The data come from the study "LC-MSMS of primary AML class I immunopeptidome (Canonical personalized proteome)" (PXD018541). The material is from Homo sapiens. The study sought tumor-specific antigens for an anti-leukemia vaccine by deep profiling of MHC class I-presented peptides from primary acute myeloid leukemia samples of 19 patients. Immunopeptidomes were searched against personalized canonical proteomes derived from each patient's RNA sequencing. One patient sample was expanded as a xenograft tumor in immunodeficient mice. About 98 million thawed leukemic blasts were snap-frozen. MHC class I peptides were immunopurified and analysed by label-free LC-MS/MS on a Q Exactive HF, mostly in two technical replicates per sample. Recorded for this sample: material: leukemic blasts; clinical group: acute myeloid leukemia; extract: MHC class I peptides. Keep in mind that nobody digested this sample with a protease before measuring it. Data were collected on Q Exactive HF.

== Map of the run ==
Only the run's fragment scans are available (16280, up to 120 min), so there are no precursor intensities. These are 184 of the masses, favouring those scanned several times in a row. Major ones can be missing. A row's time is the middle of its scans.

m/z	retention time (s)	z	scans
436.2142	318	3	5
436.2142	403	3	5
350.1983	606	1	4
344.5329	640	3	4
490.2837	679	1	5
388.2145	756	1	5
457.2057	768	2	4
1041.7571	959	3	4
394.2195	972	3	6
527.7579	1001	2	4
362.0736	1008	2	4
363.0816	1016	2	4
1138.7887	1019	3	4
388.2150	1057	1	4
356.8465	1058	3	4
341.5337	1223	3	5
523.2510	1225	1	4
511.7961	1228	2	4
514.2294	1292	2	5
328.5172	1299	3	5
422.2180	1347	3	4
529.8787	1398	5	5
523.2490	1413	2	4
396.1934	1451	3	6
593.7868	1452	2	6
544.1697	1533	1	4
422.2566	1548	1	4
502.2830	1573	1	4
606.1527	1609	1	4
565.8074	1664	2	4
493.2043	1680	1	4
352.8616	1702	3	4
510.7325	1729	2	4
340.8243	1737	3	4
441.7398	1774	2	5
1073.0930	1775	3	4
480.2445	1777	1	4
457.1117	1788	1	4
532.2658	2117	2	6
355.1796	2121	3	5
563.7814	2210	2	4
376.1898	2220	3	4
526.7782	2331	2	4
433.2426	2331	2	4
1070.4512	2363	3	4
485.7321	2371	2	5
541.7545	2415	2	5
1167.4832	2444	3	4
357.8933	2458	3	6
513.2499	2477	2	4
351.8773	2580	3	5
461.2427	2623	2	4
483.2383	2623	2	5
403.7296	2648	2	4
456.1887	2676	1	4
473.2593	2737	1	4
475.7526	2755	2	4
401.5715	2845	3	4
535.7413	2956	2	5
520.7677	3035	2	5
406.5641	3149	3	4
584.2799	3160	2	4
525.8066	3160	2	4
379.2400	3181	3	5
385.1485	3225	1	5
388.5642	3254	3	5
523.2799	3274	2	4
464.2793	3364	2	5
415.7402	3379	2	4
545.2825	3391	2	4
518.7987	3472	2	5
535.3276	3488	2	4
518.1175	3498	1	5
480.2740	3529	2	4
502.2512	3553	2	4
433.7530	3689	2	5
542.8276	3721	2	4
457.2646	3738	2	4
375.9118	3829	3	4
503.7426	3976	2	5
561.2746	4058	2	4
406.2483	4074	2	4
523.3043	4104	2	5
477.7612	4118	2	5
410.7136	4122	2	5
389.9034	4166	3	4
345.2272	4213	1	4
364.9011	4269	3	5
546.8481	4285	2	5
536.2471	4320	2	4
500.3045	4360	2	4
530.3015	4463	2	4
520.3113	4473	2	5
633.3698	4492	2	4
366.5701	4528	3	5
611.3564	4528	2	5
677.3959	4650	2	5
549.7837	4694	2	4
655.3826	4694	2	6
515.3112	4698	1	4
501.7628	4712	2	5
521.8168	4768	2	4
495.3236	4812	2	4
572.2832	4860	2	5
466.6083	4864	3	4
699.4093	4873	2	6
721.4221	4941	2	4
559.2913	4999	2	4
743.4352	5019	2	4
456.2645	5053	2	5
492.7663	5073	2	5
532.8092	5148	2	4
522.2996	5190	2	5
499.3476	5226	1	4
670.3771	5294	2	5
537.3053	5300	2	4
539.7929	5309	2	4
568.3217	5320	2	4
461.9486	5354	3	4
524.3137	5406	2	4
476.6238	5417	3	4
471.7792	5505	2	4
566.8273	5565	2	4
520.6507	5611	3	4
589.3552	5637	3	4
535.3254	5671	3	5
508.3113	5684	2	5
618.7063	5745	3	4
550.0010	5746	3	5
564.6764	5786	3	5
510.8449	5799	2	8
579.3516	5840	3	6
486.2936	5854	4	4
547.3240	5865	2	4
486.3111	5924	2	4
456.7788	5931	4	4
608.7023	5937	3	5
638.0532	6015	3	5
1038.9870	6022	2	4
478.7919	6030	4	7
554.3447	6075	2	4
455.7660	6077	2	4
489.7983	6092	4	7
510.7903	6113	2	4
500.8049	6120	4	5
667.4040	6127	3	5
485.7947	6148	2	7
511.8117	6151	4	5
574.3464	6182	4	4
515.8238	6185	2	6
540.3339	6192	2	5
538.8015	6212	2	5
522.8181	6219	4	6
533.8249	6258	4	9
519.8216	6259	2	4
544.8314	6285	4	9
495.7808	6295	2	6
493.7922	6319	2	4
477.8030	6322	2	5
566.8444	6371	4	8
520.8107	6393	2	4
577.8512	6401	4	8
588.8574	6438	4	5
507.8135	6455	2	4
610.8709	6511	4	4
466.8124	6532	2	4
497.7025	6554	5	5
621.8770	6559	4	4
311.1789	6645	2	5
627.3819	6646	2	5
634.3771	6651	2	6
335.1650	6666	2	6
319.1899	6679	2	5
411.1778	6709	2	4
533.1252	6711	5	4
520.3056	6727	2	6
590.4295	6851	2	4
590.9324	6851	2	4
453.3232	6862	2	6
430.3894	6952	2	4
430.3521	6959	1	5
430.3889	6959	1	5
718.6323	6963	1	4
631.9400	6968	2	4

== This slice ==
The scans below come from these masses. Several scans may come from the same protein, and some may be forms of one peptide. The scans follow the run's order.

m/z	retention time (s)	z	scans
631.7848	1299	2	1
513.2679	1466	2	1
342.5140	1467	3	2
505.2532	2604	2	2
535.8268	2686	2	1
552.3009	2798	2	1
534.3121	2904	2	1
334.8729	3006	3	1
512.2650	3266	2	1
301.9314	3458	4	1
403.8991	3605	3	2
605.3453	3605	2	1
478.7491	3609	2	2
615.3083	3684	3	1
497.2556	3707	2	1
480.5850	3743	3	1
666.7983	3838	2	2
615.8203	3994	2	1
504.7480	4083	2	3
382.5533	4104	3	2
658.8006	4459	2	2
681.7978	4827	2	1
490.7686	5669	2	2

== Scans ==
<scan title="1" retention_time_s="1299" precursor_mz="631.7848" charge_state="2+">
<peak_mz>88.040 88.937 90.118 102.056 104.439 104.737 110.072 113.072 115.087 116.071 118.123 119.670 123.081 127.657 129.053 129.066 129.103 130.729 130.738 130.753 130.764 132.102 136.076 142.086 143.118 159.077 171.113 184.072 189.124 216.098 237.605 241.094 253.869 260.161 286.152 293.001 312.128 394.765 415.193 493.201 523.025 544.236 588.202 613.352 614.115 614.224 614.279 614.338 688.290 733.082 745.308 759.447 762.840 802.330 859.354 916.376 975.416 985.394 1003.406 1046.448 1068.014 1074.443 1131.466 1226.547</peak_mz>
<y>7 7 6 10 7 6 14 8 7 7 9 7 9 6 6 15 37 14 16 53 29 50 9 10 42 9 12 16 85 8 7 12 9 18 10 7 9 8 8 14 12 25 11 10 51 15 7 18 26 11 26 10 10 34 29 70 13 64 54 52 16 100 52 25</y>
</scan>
ID: REEESGGGGGSAGL [very strong]
From: Zinc finger CCHC domain-containing protein 3 (ZCCHC3, Q9NUD5)
Matched peaks: [(132.102, "y1+"), (189.124, "y2+"), (260.161, "y3+"), (286.152, "b2+"), (415.193, "b3+"), (544.236, "b4+"), (688.290, "b6+"), (745.308, "b7+"), (802.330, "b8+"), (859.354, "b9+"), (916.376, "b10+"), (1003.406, "b11+"), (1074.443, "b12+"), (1131.466, "b13+"), (171.113, "y2-H2O+"), (985.394, "b11-H2O+"), (493.201, "b11-H2O++"), (975.416, "a11+"), (1046.448, "a12+"), (129.066, "AG internal"), (159.077, "SA internal"), (216.098, "GSA internal"), (102.056, "imm E")]

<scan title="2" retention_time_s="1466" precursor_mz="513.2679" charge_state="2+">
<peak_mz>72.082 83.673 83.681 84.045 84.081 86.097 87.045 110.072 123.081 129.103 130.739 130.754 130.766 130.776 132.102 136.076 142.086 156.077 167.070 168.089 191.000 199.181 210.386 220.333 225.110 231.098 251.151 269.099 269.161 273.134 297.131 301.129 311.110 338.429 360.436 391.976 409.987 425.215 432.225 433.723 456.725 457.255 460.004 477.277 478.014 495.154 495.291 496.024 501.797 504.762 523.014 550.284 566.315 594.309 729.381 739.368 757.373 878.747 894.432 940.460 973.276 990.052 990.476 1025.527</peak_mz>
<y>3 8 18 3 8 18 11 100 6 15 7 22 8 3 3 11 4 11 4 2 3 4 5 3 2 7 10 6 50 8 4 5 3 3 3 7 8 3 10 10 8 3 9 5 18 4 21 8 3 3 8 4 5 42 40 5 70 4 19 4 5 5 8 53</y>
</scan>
ID: QRATHYHL [strong]
From: E3 ubiquitin-protein ligase RNF213 (RNF213, Q63HN8)
Matched peaks: [(132.102, "y1+"), (269.161, "y2+"), (432.225, "y3+"), (457.255, "b4+"), (594.309, "b5+"), (757.373, "b6+"), (894.432, "b7+"), (251.151, "y2-H2O+"), (739.368, "b6-H2O+"), (566.315, "a5+"), (729.381, "a6+"), (504.762, "p-NH3++"), (1025.527, "p+"), (273.134, "HY-CO internal"), (301.129, "HY internal"), (84.045, "imm Q-NH3"), (86.097, "imm L/I"), (110.072, "imm H"), (136.076, "imm Y")]

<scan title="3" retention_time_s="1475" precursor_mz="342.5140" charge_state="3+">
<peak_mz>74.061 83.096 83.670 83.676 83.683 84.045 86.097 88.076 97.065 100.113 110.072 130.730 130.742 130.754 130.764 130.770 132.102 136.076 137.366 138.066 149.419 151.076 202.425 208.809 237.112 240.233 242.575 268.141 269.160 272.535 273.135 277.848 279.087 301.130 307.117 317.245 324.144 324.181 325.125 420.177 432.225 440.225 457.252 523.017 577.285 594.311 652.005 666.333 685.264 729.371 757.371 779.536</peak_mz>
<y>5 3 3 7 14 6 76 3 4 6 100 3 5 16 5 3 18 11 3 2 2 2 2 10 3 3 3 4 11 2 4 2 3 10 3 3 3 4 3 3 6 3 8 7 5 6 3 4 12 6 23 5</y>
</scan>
Same neutral mass as scan 2, at another charge and at about the same time. The peaks in common include scan 2's b4+, b5+, b6+, y1+, y2+ and y3+.
ID: QRATHYHL [very strong]
From: E3 ubiquitin-protein ligase RNF213 (RNF213, Q63HN8)
Matched peaks: [(132.102, "y1+"), (269.160, "y2+"), (432.225, "y3+"), (457.252, "b4+"), (594.311, "b5+"), (757.371, "b6+"), (268.141, "b2-NH3+"), (440.225, "b4-NH3+"), (577.285, "b5-NH3+"), (273.135, "HY-CO internal"), (301.130, "HY internal"), (74.061, "imm T"), (84.045, "imm Q-NH3"), (86.097, "imm L/I"), (110.072, "imm H"), (136.076, "imm Y")]

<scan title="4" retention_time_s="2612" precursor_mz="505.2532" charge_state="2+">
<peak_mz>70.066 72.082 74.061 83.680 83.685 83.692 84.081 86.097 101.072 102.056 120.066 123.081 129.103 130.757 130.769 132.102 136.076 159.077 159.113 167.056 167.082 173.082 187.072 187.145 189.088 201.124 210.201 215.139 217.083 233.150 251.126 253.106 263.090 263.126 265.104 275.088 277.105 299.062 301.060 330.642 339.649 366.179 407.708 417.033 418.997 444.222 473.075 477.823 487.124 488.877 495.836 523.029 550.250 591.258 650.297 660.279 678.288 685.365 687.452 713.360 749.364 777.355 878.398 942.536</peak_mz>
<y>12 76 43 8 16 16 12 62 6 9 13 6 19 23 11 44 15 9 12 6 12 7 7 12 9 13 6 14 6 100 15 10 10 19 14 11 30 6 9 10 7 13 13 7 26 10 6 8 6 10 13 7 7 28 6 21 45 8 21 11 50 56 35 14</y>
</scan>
ID: DRTSMSVTL [weak]; alternatively DRTAM[+15.9949]SVTL [very weak]
From: Inositol polyphosphate 4-phosphatase type II (INPP4B, O15327), if the peptide is right
Matched peaks, taking the likeliest candidate: [(132.102, "y1+"), (233.150, "y2+"), (591.258, "b5+"), (678.288, "b6+"), (339.649, "b6++"), (777.355, "b7+"), (878.398, "b8+"), (215.139, "y2-H2O+"), (660.279, "b6-H2O+"), (330.642, "b6-H2O++"), (650.297, "a6+"), (749.364, "a7+"), (189.088, "TS internal"), (201.124, "VT internal"), (72.082, "imm V"), (74.061, "imm T"), (86.097, "imm L/I")]

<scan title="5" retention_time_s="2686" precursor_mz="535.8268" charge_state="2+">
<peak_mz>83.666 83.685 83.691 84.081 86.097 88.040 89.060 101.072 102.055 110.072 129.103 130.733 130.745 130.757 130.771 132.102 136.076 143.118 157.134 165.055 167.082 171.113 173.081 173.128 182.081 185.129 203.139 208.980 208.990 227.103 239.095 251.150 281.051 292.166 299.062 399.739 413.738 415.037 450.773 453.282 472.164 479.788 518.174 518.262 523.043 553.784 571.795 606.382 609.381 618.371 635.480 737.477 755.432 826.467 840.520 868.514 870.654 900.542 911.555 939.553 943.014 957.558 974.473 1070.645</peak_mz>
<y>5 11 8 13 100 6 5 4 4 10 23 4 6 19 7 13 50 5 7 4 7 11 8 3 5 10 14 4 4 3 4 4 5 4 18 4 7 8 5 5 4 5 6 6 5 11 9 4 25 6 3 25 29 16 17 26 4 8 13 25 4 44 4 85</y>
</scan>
ID: LGYKRHLAL [very strong]
From: Zinc finger protein PLAGL1 (PLAGL1, Q9UM63)
Matched peaks: [(132.102, "y1+"), (203.139, "y2+"), (453.282, "y4+"), (609.381, "y5+"), (737.477, "y6+"), (900.542, "y7+"), (450.773, "y7++"), (957.558, "y8+"), (171.113, "b2+"), (618.371, "b5+"), (755.432, "b6+"), (868.514, "b7+"), (939.553, "b8+"), (185.129, "y2-H2O+"), (143.118, "a2+"), (840.520, "a7+"), (911.555, "a8+"), (1070.645, "p+"), (251.150, "HL internal"), (292.166, "YK internal"), (84.081, "imm K-NH3"), (86.097, "imm L/I"), (110.072, "imm H"), (136.076, "imm Y")]

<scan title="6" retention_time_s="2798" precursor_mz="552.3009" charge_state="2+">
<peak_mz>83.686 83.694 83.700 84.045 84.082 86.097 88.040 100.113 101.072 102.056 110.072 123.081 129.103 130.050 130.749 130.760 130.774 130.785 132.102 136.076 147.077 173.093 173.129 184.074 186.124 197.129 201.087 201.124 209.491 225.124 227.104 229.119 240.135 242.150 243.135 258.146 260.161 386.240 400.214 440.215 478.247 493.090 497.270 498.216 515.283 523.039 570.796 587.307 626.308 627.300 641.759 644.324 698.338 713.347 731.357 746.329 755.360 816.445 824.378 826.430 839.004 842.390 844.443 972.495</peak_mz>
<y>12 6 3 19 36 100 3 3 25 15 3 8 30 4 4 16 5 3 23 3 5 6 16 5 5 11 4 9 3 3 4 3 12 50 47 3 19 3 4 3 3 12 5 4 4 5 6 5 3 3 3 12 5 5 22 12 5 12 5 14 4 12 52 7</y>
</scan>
ID: KEKEESIQL [very strong]
From: Regulator of nonsense transcripts 2 (UPF2, Q9HAU5)
Matched peaks: [(132.102, "y1+"), (260.161, "y2+"), (258.146, "b2+"), (386.240, "b3+"), (515.283, "b4+"), (644.324, "b5+"), (731.357, "b6+"), (844.443, "b7+"), (972.495, "b8+"), (242.150, "y2-H2O+"), (243.135, "y2-NH3+"), (240.135, "b2-H2O+"), (497.270, "b4-H2O+"), (626.308, "b5-H2O+"), (627.300, "b5-NH3+"), (713.347, "b6-H2O+"), (826.430, "b7-H2O+"), (816.445, "a7+"), (173.129, "SI-CO internal"), (201.124, "SI internal"), (84.045, "imm E-H2O"), (84.082, "imm K-NH3"), (86.097, "imm L/I"), (101.072, "imm Q"), (102.056, "imm E")]

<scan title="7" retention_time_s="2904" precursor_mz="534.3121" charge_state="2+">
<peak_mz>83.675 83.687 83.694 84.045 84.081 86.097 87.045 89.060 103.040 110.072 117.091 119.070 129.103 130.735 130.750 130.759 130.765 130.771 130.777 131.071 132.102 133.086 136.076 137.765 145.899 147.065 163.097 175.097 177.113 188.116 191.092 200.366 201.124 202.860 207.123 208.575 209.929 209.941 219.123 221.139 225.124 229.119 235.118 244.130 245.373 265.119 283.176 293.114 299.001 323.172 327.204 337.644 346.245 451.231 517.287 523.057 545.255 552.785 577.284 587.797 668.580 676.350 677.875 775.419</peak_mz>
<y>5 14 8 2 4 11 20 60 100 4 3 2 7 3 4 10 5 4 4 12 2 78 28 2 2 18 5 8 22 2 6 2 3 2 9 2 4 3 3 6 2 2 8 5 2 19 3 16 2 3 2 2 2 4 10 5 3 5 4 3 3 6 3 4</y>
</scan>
ID: no confident match

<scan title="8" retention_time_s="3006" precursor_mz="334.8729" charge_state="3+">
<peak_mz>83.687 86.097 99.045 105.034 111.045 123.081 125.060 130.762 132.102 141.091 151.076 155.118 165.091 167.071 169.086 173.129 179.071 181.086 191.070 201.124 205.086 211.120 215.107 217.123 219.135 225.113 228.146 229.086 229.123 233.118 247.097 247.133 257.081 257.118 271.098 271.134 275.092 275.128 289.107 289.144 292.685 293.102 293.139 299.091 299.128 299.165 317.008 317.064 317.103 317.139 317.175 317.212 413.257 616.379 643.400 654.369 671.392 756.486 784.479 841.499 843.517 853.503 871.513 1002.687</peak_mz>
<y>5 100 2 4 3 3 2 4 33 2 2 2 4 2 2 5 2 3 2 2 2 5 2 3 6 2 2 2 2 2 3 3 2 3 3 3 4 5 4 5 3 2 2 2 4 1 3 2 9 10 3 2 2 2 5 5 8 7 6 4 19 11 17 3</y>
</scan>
ID: ARISRSISL [very strong]
From: WD repeat-containing protein 62 (WDR62, O43379)
Matched peaks: [(132.102, "y1+"), (219.135, "y2+"), (228.146, "b2+"), (292.685, "b5++"), (671.392, "b6+"), (784.479, "b7+"), (871.513, "b8+"), (201.124, "y2-H2O+"), (211.120, "b2-NH3+"), (654.369, "b6-NH3+"), (853.503, "b8-H2O+"), (643.400, "a6+"), (756.486, "a7+"), (843.517, "a8+"), (86.097, "imm L/I")]

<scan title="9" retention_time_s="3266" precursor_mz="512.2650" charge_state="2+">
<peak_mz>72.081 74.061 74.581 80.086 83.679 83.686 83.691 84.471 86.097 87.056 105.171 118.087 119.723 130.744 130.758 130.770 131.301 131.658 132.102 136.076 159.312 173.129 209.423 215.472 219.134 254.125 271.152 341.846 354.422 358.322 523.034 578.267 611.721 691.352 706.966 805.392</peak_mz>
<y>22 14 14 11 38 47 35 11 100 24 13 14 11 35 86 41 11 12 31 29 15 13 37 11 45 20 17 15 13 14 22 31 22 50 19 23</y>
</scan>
ID: NRYGSLNSL [very strong]
From: Brefeldin A-inhibited guanine nucleotide-exchange protein 1 (ARFGEF1, Q9Y6D6)
Matched peaks: [(132.102, "y1+"), (219.134, "y2+"), (271.152, "b2+"), (578.267, "b5+"), (691.352, "b6+"), (805.392, "b7+"), (254.125, "b2-NH3+"), (87.056, "a1+"), (86.097, "imm L/I"), (136.076, "imm Y")]

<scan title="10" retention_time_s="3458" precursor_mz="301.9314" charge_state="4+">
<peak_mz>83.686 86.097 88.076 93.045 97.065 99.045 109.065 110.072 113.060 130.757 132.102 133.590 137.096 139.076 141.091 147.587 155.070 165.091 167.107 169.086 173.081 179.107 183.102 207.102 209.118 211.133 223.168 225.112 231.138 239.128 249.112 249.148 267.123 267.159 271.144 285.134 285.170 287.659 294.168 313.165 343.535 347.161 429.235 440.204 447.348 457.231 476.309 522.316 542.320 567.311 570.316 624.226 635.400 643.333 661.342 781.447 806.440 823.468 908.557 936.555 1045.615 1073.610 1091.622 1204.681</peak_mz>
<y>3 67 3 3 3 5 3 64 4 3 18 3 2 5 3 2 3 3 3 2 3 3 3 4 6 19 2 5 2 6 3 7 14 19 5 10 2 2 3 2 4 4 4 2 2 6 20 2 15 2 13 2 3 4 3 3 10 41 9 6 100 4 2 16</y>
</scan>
ID: HRYLPRLHL [very strong]
From: MAX gene-associated protein (MGA, Q8IWI9)
Matched peaks: [(132.102, "y1+"), (635.400, "y5+"), (294.168, "b2+"), (147.587, "b2++"), (457.231, "b3+"), (570.316, "b4+"), (823.468, "b6+"), (936.555, "b7+"), (1073.610, "b8+"), (139.076, "b2-NH3++"), (440.204, "b3-NH3+"), (806.440, "b6-NH3+"), (429.235, "a3+"), (542.320, "a4+"), (908.557, "a7+"), (1045.615, "a8+"), (86.097, "imm L/I"), (110.072, "imm H")]

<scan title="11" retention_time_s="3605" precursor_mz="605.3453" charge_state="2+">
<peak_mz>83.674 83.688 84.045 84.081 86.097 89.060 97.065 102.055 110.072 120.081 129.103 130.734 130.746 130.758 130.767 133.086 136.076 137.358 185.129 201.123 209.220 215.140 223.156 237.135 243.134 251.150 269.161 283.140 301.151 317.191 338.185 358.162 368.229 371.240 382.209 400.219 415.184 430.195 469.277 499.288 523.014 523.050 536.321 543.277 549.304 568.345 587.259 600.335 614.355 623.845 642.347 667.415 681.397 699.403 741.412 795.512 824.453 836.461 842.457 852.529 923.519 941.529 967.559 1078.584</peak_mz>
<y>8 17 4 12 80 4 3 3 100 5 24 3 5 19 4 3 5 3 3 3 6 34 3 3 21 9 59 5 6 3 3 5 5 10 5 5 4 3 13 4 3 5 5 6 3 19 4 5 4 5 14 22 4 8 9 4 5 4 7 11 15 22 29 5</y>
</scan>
ID: IEDGKVVTVHL [very strong]
From: Nuclear migration protein nudC (NUDC, Q9Y266)
Matched peaks: [(269.161, "y2+"), (368.229, "y3+"), (469.277, "y4+"), (568.345, "y5+"), (667.415, "y6+"), (795.512, "y7+"), (852.529, "y8+"), (967.559, "y9+"), (243.134, "b2+"), (358.162, "b3+"), (415.184, "b4+"), (543.277, "b5+"), (642.347, "b6+"), (741.412, "b7+"), (842.457, "b8+"), (941.529, "b9+"), (1078.584, "b10+"), (251.150, "y2-H2O+"), (824.453, "b8-H2O+"), (923.519, "b9-H2O+"), (215.140, "a2+"), (614.355, "a6+"), (201.123, "VT internal"), (237.135, "VH internal"), (301.151, "DGK internal"), (338.185, "TVH internal"), (400.219, "DGKV internal"), (430.195, "EDGK internal"), (84.045, "imm E-H2O"), (84.081, "imm K-NH3"), (86.097, "imm L/I"), (102.055, "imm E"), (110.072, "imm H")]

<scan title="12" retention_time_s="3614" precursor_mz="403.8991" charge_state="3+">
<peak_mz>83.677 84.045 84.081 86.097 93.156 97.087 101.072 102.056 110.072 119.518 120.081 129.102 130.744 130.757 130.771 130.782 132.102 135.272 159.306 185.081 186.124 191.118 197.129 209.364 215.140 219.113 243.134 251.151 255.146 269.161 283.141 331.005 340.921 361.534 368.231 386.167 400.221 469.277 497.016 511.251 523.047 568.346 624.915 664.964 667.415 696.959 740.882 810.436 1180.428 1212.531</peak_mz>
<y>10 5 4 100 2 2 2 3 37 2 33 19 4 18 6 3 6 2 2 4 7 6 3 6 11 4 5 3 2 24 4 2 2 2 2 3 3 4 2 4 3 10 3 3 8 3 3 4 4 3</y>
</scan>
The same neutral mass as scan 11, at another charge and at about the same time. Shared peaks include that scan's b2+, y2+, y3+, y4+, y5+ and y6+.
ID: IEDGKVVTVHL [very strong]
From: Nuclear migration protein nudC (NUDC, Q9Y266)
Matched peaks: [(132.102, "y1+"), (269.161, "y2+"), (368.231, "y3+"), (469.277, "y4+"), (568.346, "y5+"), (667.415, "y6+"), (243.134, "b2+"), (251.151, "y2-H2O+"), (215.140, "a2+"), (186.124, "GK internal"), (400.221, "DGKV internal"), (84.045, "imm E-H2O"), (84.081, "imm K-NH3"), (86.097, "imm L/I"), (102.056, "imm E"), (110.072, "imm H")]

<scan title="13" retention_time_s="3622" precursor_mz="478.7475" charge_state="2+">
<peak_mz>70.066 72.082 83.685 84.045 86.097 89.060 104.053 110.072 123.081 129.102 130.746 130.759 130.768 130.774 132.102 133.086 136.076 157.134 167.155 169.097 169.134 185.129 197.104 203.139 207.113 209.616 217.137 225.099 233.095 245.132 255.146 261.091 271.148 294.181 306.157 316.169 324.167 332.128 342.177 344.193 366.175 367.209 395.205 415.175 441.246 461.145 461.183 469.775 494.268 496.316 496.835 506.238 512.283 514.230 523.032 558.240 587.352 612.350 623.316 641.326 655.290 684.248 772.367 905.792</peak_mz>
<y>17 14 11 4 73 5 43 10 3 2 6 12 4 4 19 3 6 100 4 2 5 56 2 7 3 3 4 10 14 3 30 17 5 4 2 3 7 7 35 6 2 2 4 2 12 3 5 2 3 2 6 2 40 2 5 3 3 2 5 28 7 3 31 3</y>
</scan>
ID: ALMEAVSHV [very strong]
From: Brefeldin A-inhibited guanine nucleotide-exchange protein 1 (ARFGEF1, Q9Y6D6)
Matched peaks: [(255.146, "y2+"), (342.177, "y3+"), (441.246, "y4+"), (512.283, "y5+"), (641.326, "y6+"), (772.367, "y7+"), (185.129, "b2+"), (316.169, "b3+"), (324.167, "y3-H2O+"), (494.268, "y5-H2O+"), (623.316, "y6-H2O+"), (157.134, "a2+"), (197.104, "SH-CO internal"), (217.137, "LM-CO internal"), (225.099, "SH internal"), (233.095, "ME-CO internal"), (245.132, "LM internal"), (261.091, "ME internal"), (332.128, "MEA internal"), (395.205, "AVSH internal"), (72.082, "imm V"), (84.045, "imm E-H2O"), (86.097, "imm L/I"), (104.053, "imm M"), (110.072, "imm H")]

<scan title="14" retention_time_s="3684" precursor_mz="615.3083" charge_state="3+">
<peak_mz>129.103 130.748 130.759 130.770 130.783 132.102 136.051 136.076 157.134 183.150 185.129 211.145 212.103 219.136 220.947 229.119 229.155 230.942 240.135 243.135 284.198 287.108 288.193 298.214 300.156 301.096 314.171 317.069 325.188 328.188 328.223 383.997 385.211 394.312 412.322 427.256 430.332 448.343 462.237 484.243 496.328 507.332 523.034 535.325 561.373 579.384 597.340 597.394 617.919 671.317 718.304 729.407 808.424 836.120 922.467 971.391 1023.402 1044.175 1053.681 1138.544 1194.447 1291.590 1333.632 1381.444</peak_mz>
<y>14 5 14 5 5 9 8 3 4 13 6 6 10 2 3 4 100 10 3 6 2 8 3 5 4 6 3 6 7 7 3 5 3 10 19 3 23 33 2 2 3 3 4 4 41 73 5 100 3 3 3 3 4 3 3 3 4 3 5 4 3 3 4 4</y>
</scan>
ID: IPNPIGSENSEKTTM[+15.9949]PL [very strong]
From: Alpha-S1-casein (CSN1S1, P02662, Bos taurus), a common contaminant
Matched peaks: [(132.102, "y1+"), (229.155, "y2+"), (211.145, "b2+"), (325.188, "b3+"), (535.325, "b5+"), (808.424, "b8+"), (922.467, "b9+"), (1138.544, "b11+"), (1291.590, "y12-H2O+"), (183.150, "a2+"), (507.332, "a5+"), (484.243, "PIGSE internal")]

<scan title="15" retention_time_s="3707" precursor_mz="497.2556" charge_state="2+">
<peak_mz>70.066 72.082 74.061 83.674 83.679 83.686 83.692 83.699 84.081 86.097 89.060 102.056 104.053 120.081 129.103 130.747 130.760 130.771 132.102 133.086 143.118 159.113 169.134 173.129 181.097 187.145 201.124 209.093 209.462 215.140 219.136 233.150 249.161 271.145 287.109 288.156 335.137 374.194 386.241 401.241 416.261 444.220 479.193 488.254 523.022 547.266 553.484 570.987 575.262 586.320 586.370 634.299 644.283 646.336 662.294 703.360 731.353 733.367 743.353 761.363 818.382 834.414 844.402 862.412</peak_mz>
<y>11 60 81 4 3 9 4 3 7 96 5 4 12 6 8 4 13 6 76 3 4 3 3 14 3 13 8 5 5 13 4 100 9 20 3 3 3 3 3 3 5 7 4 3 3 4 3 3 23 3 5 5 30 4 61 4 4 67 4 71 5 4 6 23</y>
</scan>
ID: DRTAMSVTL [very strong]
From: Inositol polyphosphate-4-phosphatase type I A (INPP4A, Q96PE3)
Matched peaks: [(132.102, "y1+"), (233.150, "y2+"), (444.220, "b4+"), (575.262, "b5+"), (662.294, "b6+"), (761.363, "b7+"), (862.412, "b8+"), (215.140, "y2-H2O+"), (401.241, "y4-H2O+"), (644.283, "b6-H2O+"), (743.353, "b7-H2O+"), (844.402, "b8-H2O+"), (547.266, "a5+"), (634.299, "a6+"), (733.367, "a7+"), (834.414, "a8+"), (488.254, "p-H2O++"), (173.129, "VT-CO internal"), (201.124, "VT internal"), (288.156, "SVT internal"), (72.082, "imm V"), (74.061, "imm T"), (86.097, "imm L/I"), (104.053, "imm M")]

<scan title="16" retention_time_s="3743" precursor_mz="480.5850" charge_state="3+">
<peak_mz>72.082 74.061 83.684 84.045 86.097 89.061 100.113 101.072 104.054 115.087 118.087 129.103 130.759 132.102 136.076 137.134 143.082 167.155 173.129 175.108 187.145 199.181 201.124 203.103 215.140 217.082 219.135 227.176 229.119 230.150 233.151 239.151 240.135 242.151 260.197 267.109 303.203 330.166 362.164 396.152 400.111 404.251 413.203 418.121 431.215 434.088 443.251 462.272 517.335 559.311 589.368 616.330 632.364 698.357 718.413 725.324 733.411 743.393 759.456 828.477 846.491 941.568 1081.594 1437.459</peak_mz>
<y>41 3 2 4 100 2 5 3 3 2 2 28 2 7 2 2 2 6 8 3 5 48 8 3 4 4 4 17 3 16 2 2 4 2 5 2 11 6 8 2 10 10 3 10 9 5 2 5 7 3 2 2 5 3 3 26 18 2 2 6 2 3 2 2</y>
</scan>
ID: VEEHLDSEIQKL [strong]
From: Thioredoxin domain-containing protein 9 (TXNDC9, O14530)
Matched peaks: [(132.102, "y1+"), (260.197, "y2+"), (229.119, "b2+"), (362.164, "b6++"), (201.124, "a2+"), (330.166, "a3+"), (396.152, "EEH internal"), (72.082, "imm V"), (84.045, "imm E-H2O"), (86.097, "imm L/I"), (101.072, "imm Q")]

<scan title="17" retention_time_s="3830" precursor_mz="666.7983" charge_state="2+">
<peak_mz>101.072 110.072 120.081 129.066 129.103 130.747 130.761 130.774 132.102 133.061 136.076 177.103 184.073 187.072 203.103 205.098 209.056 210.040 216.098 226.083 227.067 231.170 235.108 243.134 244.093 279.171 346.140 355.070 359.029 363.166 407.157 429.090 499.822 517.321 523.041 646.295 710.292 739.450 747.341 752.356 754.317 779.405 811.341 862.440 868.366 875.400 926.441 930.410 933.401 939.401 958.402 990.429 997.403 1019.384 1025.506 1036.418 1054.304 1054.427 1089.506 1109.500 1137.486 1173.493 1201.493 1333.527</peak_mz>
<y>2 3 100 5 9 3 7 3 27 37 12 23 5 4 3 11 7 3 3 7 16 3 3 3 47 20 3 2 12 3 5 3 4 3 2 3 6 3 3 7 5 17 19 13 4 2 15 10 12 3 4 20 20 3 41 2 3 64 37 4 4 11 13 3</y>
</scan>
ID: DQYM[+15.9949]RTGEGFL [very strong]
From: GTPase HRas (HRAS, P01112) (or a close relative)
Matched peaks: [(132.102, "y1+"), (279.171, "y2+"), (779.405, "y7+"), (926.441, "y8+"), (1089.506, "y9+"), (244.093, "b2+"), (407.157, "b3+"), (710.292, "b5+"), (811.341, "b6+"), (868.366, "b7+"), (997.403, "b8+"), (1054.427, "b9+"), (1201.493, "b10+"), (862.440, "y8-CH4SO+"), (1025.506, "y9-CH4SO+"), (226.083, "b2-H2O+"), (227.067, "b2-NH3+"), (646.295, "b5-CH4SO+"), (747.341, "b6-CH4SO+"), (933.401, "b8-CH4SO+"), (990.429, "b9-CH4SO+"), (1036.418, "b9-H2O+"), (216.098, "a2+"), (1173.493, "a10+"), (177.103, "GF-CO internal"), (187.072, "GE internal"), (205.098, "GF internal"), (101.072, "imm Q"), (120.081, "imm F"), (136.076, "imm Y")]

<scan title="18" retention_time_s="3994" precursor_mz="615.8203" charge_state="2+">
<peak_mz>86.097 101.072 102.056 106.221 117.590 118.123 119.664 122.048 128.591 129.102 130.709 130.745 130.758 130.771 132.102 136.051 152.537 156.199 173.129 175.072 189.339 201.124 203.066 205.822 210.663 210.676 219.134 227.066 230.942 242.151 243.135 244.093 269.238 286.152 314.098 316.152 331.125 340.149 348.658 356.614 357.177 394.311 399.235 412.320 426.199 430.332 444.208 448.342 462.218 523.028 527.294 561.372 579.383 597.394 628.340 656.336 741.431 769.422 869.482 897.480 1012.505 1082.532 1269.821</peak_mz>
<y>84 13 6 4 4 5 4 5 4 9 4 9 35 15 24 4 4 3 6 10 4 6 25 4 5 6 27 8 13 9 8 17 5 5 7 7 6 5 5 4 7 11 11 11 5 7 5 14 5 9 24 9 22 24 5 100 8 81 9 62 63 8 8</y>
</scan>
ID: RELQELQDSL [very strong]
From: Nucleoprotein TPR (TPR, P12270)
Matched peaks: [(132.102, "y1+"), (219.134, "y2+"), (462.218, "y4+"), (286.152, "b2+"), (399.235, "b3+"), (527.294, "b4+"), (656.336, "b5+"), (769.422, "b6+"), (897.480, "b7+"), (1012.505, "b8+"), (201.124, "y2-H2O+"), (316.152, "y3-H2O+"), (444.208, "y4-H2O+"), (628.340, "a5+"), (741.431, "a6+"), (869.482, "a7+"), (175.072, "DS-CO internal"), (203.066, "DS internal"), (242.151, "LQ internal"), (243.135, "EL internal"), (244.093, "QD internal"), (331.125, "QDS internal"), (357.177, "LQD internal"), (86.097, "imm L/I"), (101.072, "imm Q"), (102.056, "imm E")]

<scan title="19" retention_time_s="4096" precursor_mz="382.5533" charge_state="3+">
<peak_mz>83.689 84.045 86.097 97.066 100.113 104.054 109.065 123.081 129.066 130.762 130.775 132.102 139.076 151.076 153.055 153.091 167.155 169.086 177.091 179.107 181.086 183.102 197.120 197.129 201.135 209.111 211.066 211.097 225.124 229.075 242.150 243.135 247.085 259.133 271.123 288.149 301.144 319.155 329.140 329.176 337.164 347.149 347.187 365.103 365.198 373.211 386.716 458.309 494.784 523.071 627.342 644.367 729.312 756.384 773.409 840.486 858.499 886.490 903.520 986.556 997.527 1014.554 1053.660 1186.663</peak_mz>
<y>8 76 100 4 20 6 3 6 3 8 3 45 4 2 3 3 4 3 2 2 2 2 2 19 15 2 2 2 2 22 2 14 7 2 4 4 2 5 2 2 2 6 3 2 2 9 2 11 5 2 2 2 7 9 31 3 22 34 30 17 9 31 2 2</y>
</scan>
ID: MRLSRELQL [very strong]
From: IQ calmodulin-binding motif-containing protein 1 (IQCB1, Q15051)
Matched peaks: [(132.102, "y1+"), (373.211, "y6++"), (858.499, "y7+"), (288.149, "b2+"), (644.367, "b5+"), (773.409, "b6+"), (886.490, "b7+"), (1014.554, "b8+"), (242.150, "y2-H2O+"), (243.135, "y2-NH3+"), (840.486, "y7-H2O+"), (271.123, "b2-NH3+"), (627.342, "b5-NH3+"), (756.384, "b6-NH3+"), (997.527, "b8-NH3+"), (986.556, "a8+"), (84.045, "imm E-H2O"), (86.097, "imm L/I"), (104.054, "imm M")]

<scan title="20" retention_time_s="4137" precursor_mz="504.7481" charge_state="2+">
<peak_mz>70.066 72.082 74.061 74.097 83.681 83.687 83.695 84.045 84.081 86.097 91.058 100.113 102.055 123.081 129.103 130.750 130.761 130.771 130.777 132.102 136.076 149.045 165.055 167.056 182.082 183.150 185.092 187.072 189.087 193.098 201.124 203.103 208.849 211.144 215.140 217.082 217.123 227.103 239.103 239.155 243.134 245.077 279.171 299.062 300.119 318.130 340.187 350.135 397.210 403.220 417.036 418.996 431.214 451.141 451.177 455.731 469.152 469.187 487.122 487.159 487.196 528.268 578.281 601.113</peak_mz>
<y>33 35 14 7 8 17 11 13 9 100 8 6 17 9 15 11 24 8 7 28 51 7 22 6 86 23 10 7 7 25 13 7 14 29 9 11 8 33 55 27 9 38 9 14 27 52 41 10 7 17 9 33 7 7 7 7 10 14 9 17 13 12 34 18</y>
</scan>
ID: TTDIPLEGY [very strong]
From: Phosphatidylinositol 3,4,5-trisphosphate-dependent Rac exchanger 1 protein (PREX1, Q8TCU6)
Matched peaks: [(182.082, "y1+"), (239.103, "y2+"), (578.281, "y5+"), (203.103, "b2+"), (318.130, "b3+"), (431.214, "b4+"), (528.268, "b5+"), (350.135, "y3-H2O+"), (185.092, "b2-H2O+"), (300.119, "b3-H2O+"), (74.061, "a1+"), (403.220, "a4+"), (340.187, "PLE internal"), (397.210, "PLEG internal"), (70.066, "imm P"), (84.045, "imm E-H2O"), (86.097, "imm L/I"), (102.055, "imm E"), (136.076, "imm Y")]

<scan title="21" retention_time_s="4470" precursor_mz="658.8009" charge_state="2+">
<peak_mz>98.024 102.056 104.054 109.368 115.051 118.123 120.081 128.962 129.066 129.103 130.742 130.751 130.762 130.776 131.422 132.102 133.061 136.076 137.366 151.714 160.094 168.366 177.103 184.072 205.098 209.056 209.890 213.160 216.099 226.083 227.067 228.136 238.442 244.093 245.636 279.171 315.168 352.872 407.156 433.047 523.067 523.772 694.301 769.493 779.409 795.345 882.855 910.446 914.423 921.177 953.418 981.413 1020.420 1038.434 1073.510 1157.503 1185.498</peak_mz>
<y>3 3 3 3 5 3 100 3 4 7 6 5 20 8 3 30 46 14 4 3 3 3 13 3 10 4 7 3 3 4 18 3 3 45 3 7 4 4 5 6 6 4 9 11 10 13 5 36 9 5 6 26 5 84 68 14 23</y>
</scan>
Against scan 17, this peptide measures about 15.99 Da lighter. The peaks in common include scan 17's b2+, b3+, y1+, y2+ and y7+. Shifted by that mass: that scan's b5+ to 694.301, b6+ to 795.345, b8+ to 981.413, b9+ to 1038.434, b10+ to 1185.498.
ID: DQYMRTGEGFL [very strong]
From: GTPase HRas (HRAS, P01112) (or a close relative)
Matched peaks: [(132.102, "y1+"), (279.171, "y2+"), (779.409, "y7+"), (910.446, "y8+"), (1073.510, "y9+"), (244.093, "b2+"), (407.156, "b3+"), (694.301, "b5+"), (795.345, "b6+"), (981.413, "b8+"), (1038.434, "b9+"), (1185.498, "b10+"), (226.083, "b2-H2O+"), (227.067, "b2-NH3+"), (1020.420, "b9-H2O+"), (216.099, "a2+"), (953.418, "a8+"), (1157.503, "a10+"), (177.103, "GF-CO internal"), (205.098, "GF internal"), (102.056, "imm E"), (104.054, "imm M"), (120.081, "imm F"), (136.076, "imm Y")]

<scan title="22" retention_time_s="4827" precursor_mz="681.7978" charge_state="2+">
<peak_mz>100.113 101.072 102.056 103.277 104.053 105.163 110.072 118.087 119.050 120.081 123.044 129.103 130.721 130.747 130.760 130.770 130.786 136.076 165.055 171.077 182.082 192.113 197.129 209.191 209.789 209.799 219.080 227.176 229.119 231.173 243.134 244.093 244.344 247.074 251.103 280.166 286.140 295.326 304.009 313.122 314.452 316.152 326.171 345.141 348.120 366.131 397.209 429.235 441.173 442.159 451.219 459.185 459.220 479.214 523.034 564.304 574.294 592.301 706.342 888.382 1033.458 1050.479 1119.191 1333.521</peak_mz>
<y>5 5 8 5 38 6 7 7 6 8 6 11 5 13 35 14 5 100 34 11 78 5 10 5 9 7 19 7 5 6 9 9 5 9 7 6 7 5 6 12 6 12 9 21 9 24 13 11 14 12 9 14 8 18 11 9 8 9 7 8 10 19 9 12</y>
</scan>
ID: YSDLLNTQDMY [very strong]
From: Amyloid-beta A4 precursor protein-binding family A member 1 (APBA1, Q02410)
Matched peaks: [(182.082, "y1+"), (313.122, "y2+"), (251.103, "b2+"), (366.131, "b3+"), (479.214, "b4+"), (592.301, "b5+"), (706.342, "b6+"), (1050.479, "b9+"), (348.120, "b3-H2O+"), (574.294, "b5-H2O+"), (1033.458, "b9-NH3+"), (451.219, "a4+"), (564.304, "a5+"), (219.080, "DM-CO internal"), (227.176, "LL internal"), (229.119, "DL internal"), (244.093, "QD internal"), (247.074, "DM internal"), (316.152, "SDL internal"), (345.141, "TQD internal"), (429.235, "SDLL internal"), (459.185, "NTQD internal"), (101.072, "imm Q"), (104.053, "imm M"), (136.076, "imm Y")]

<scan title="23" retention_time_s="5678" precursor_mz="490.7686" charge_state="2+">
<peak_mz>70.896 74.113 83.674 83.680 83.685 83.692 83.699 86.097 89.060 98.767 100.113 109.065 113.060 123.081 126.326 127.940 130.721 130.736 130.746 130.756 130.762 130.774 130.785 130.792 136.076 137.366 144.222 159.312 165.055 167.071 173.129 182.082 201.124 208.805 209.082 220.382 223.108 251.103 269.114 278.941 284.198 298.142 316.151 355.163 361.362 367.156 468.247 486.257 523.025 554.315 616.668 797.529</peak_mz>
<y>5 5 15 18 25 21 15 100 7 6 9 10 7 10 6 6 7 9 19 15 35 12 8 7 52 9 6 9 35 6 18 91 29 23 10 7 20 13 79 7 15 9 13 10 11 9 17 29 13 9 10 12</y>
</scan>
ID: LSDLGLLSY [weak]; alternatively LSDLGLISY [weak]
From: Histone acetyltransferase KAT5 (KAT5, Q92993) (or a close relative)
Matched peaks, taking the likeliest candidate: [(182.082, "y1+"), (269.114, "y2+"), (201.124, "b2+"), (316.151, "b3+"), (486.257, "b5+"), (251.103, "y2-H2O+"), (298.142, "b3-H2O+"), (468.247, "b5-H2O+"), (173.129, "a2+"), (284.198, "LGL internal"), (86.097, "imm L/I"), (136.076, "imm Y")]

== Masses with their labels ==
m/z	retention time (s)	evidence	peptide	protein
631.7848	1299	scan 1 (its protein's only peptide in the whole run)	REEESGGGGGSAGL	ZCCHC3 (rests on one peptide)
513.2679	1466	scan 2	QRATHYHL	RNF213
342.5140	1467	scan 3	QRATHYHL	RNF213
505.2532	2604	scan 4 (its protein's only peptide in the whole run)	DRTSMSVTL (only a guess)	INPP4B, if the peptide is right (rests on one peptide)
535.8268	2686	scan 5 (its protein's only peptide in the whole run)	LGYKRHLAL	PLAGL1 (rests on one peptide)
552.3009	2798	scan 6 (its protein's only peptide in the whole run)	KEKEESIQL	UPF2 (rests on one peptide)
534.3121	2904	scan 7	unassigned	-
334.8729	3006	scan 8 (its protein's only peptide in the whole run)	ARISRSISL	WDR62 (rests on one peptide)
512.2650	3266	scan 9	NRYGSLNSL	ARFGEF1
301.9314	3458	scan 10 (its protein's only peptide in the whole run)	HRYLPRLHL	MGA (rests on one peptide)
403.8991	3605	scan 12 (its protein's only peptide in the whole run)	IEDGKVVTVHL	NUDC (rests on one peptide)
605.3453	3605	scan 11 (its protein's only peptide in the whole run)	IEDGKVVTVHL	NUDC (rests on one peptide)
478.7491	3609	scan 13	ALMEAVSHV	ARFGEF1
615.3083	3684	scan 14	IPNPIGSENSEKTTM[+15.9949]PL	CSN1S1 of Bos taurus, a contaminant
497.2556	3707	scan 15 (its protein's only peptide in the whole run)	DRTAMSVTL	INPP4A (rests on one peptide)
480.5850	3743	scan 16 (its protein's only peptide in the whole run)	VEEHLDSEIQKL	TXNDC9 (rests on one peptide)
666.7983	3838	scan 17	DQYM[+15.9949]RTGEGFL	HRAS (or a close relative)
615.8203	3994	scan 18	RELQELQDSL	TPR
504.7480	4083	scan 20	TTDIPLEGY	PREX1
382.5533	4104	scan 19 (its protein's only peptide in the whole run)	MRLSRELQL	IQCB1 (rests on one peptide)
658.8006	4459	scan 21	DQYMRTGEGFL	HRAS (or a close relative)
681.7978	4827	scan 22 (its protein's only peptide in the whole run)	YSDLLNTQDMY	APBA1 (rests on one peptide)
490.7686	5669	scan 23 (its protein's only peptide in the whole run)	LSDLGLLSY (I or L uncertain)	KAT5 (or a close relative) (rests on one peptide)

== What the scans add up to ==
- Scans 9 and 13: 2 peptides of Brefeldin A-inhibited guanine nucleotide-exchange protein 1 (ARFGEF1, Q9Y6D6). These scans cover residues 660-668 and 924-932 of its 1849 residues.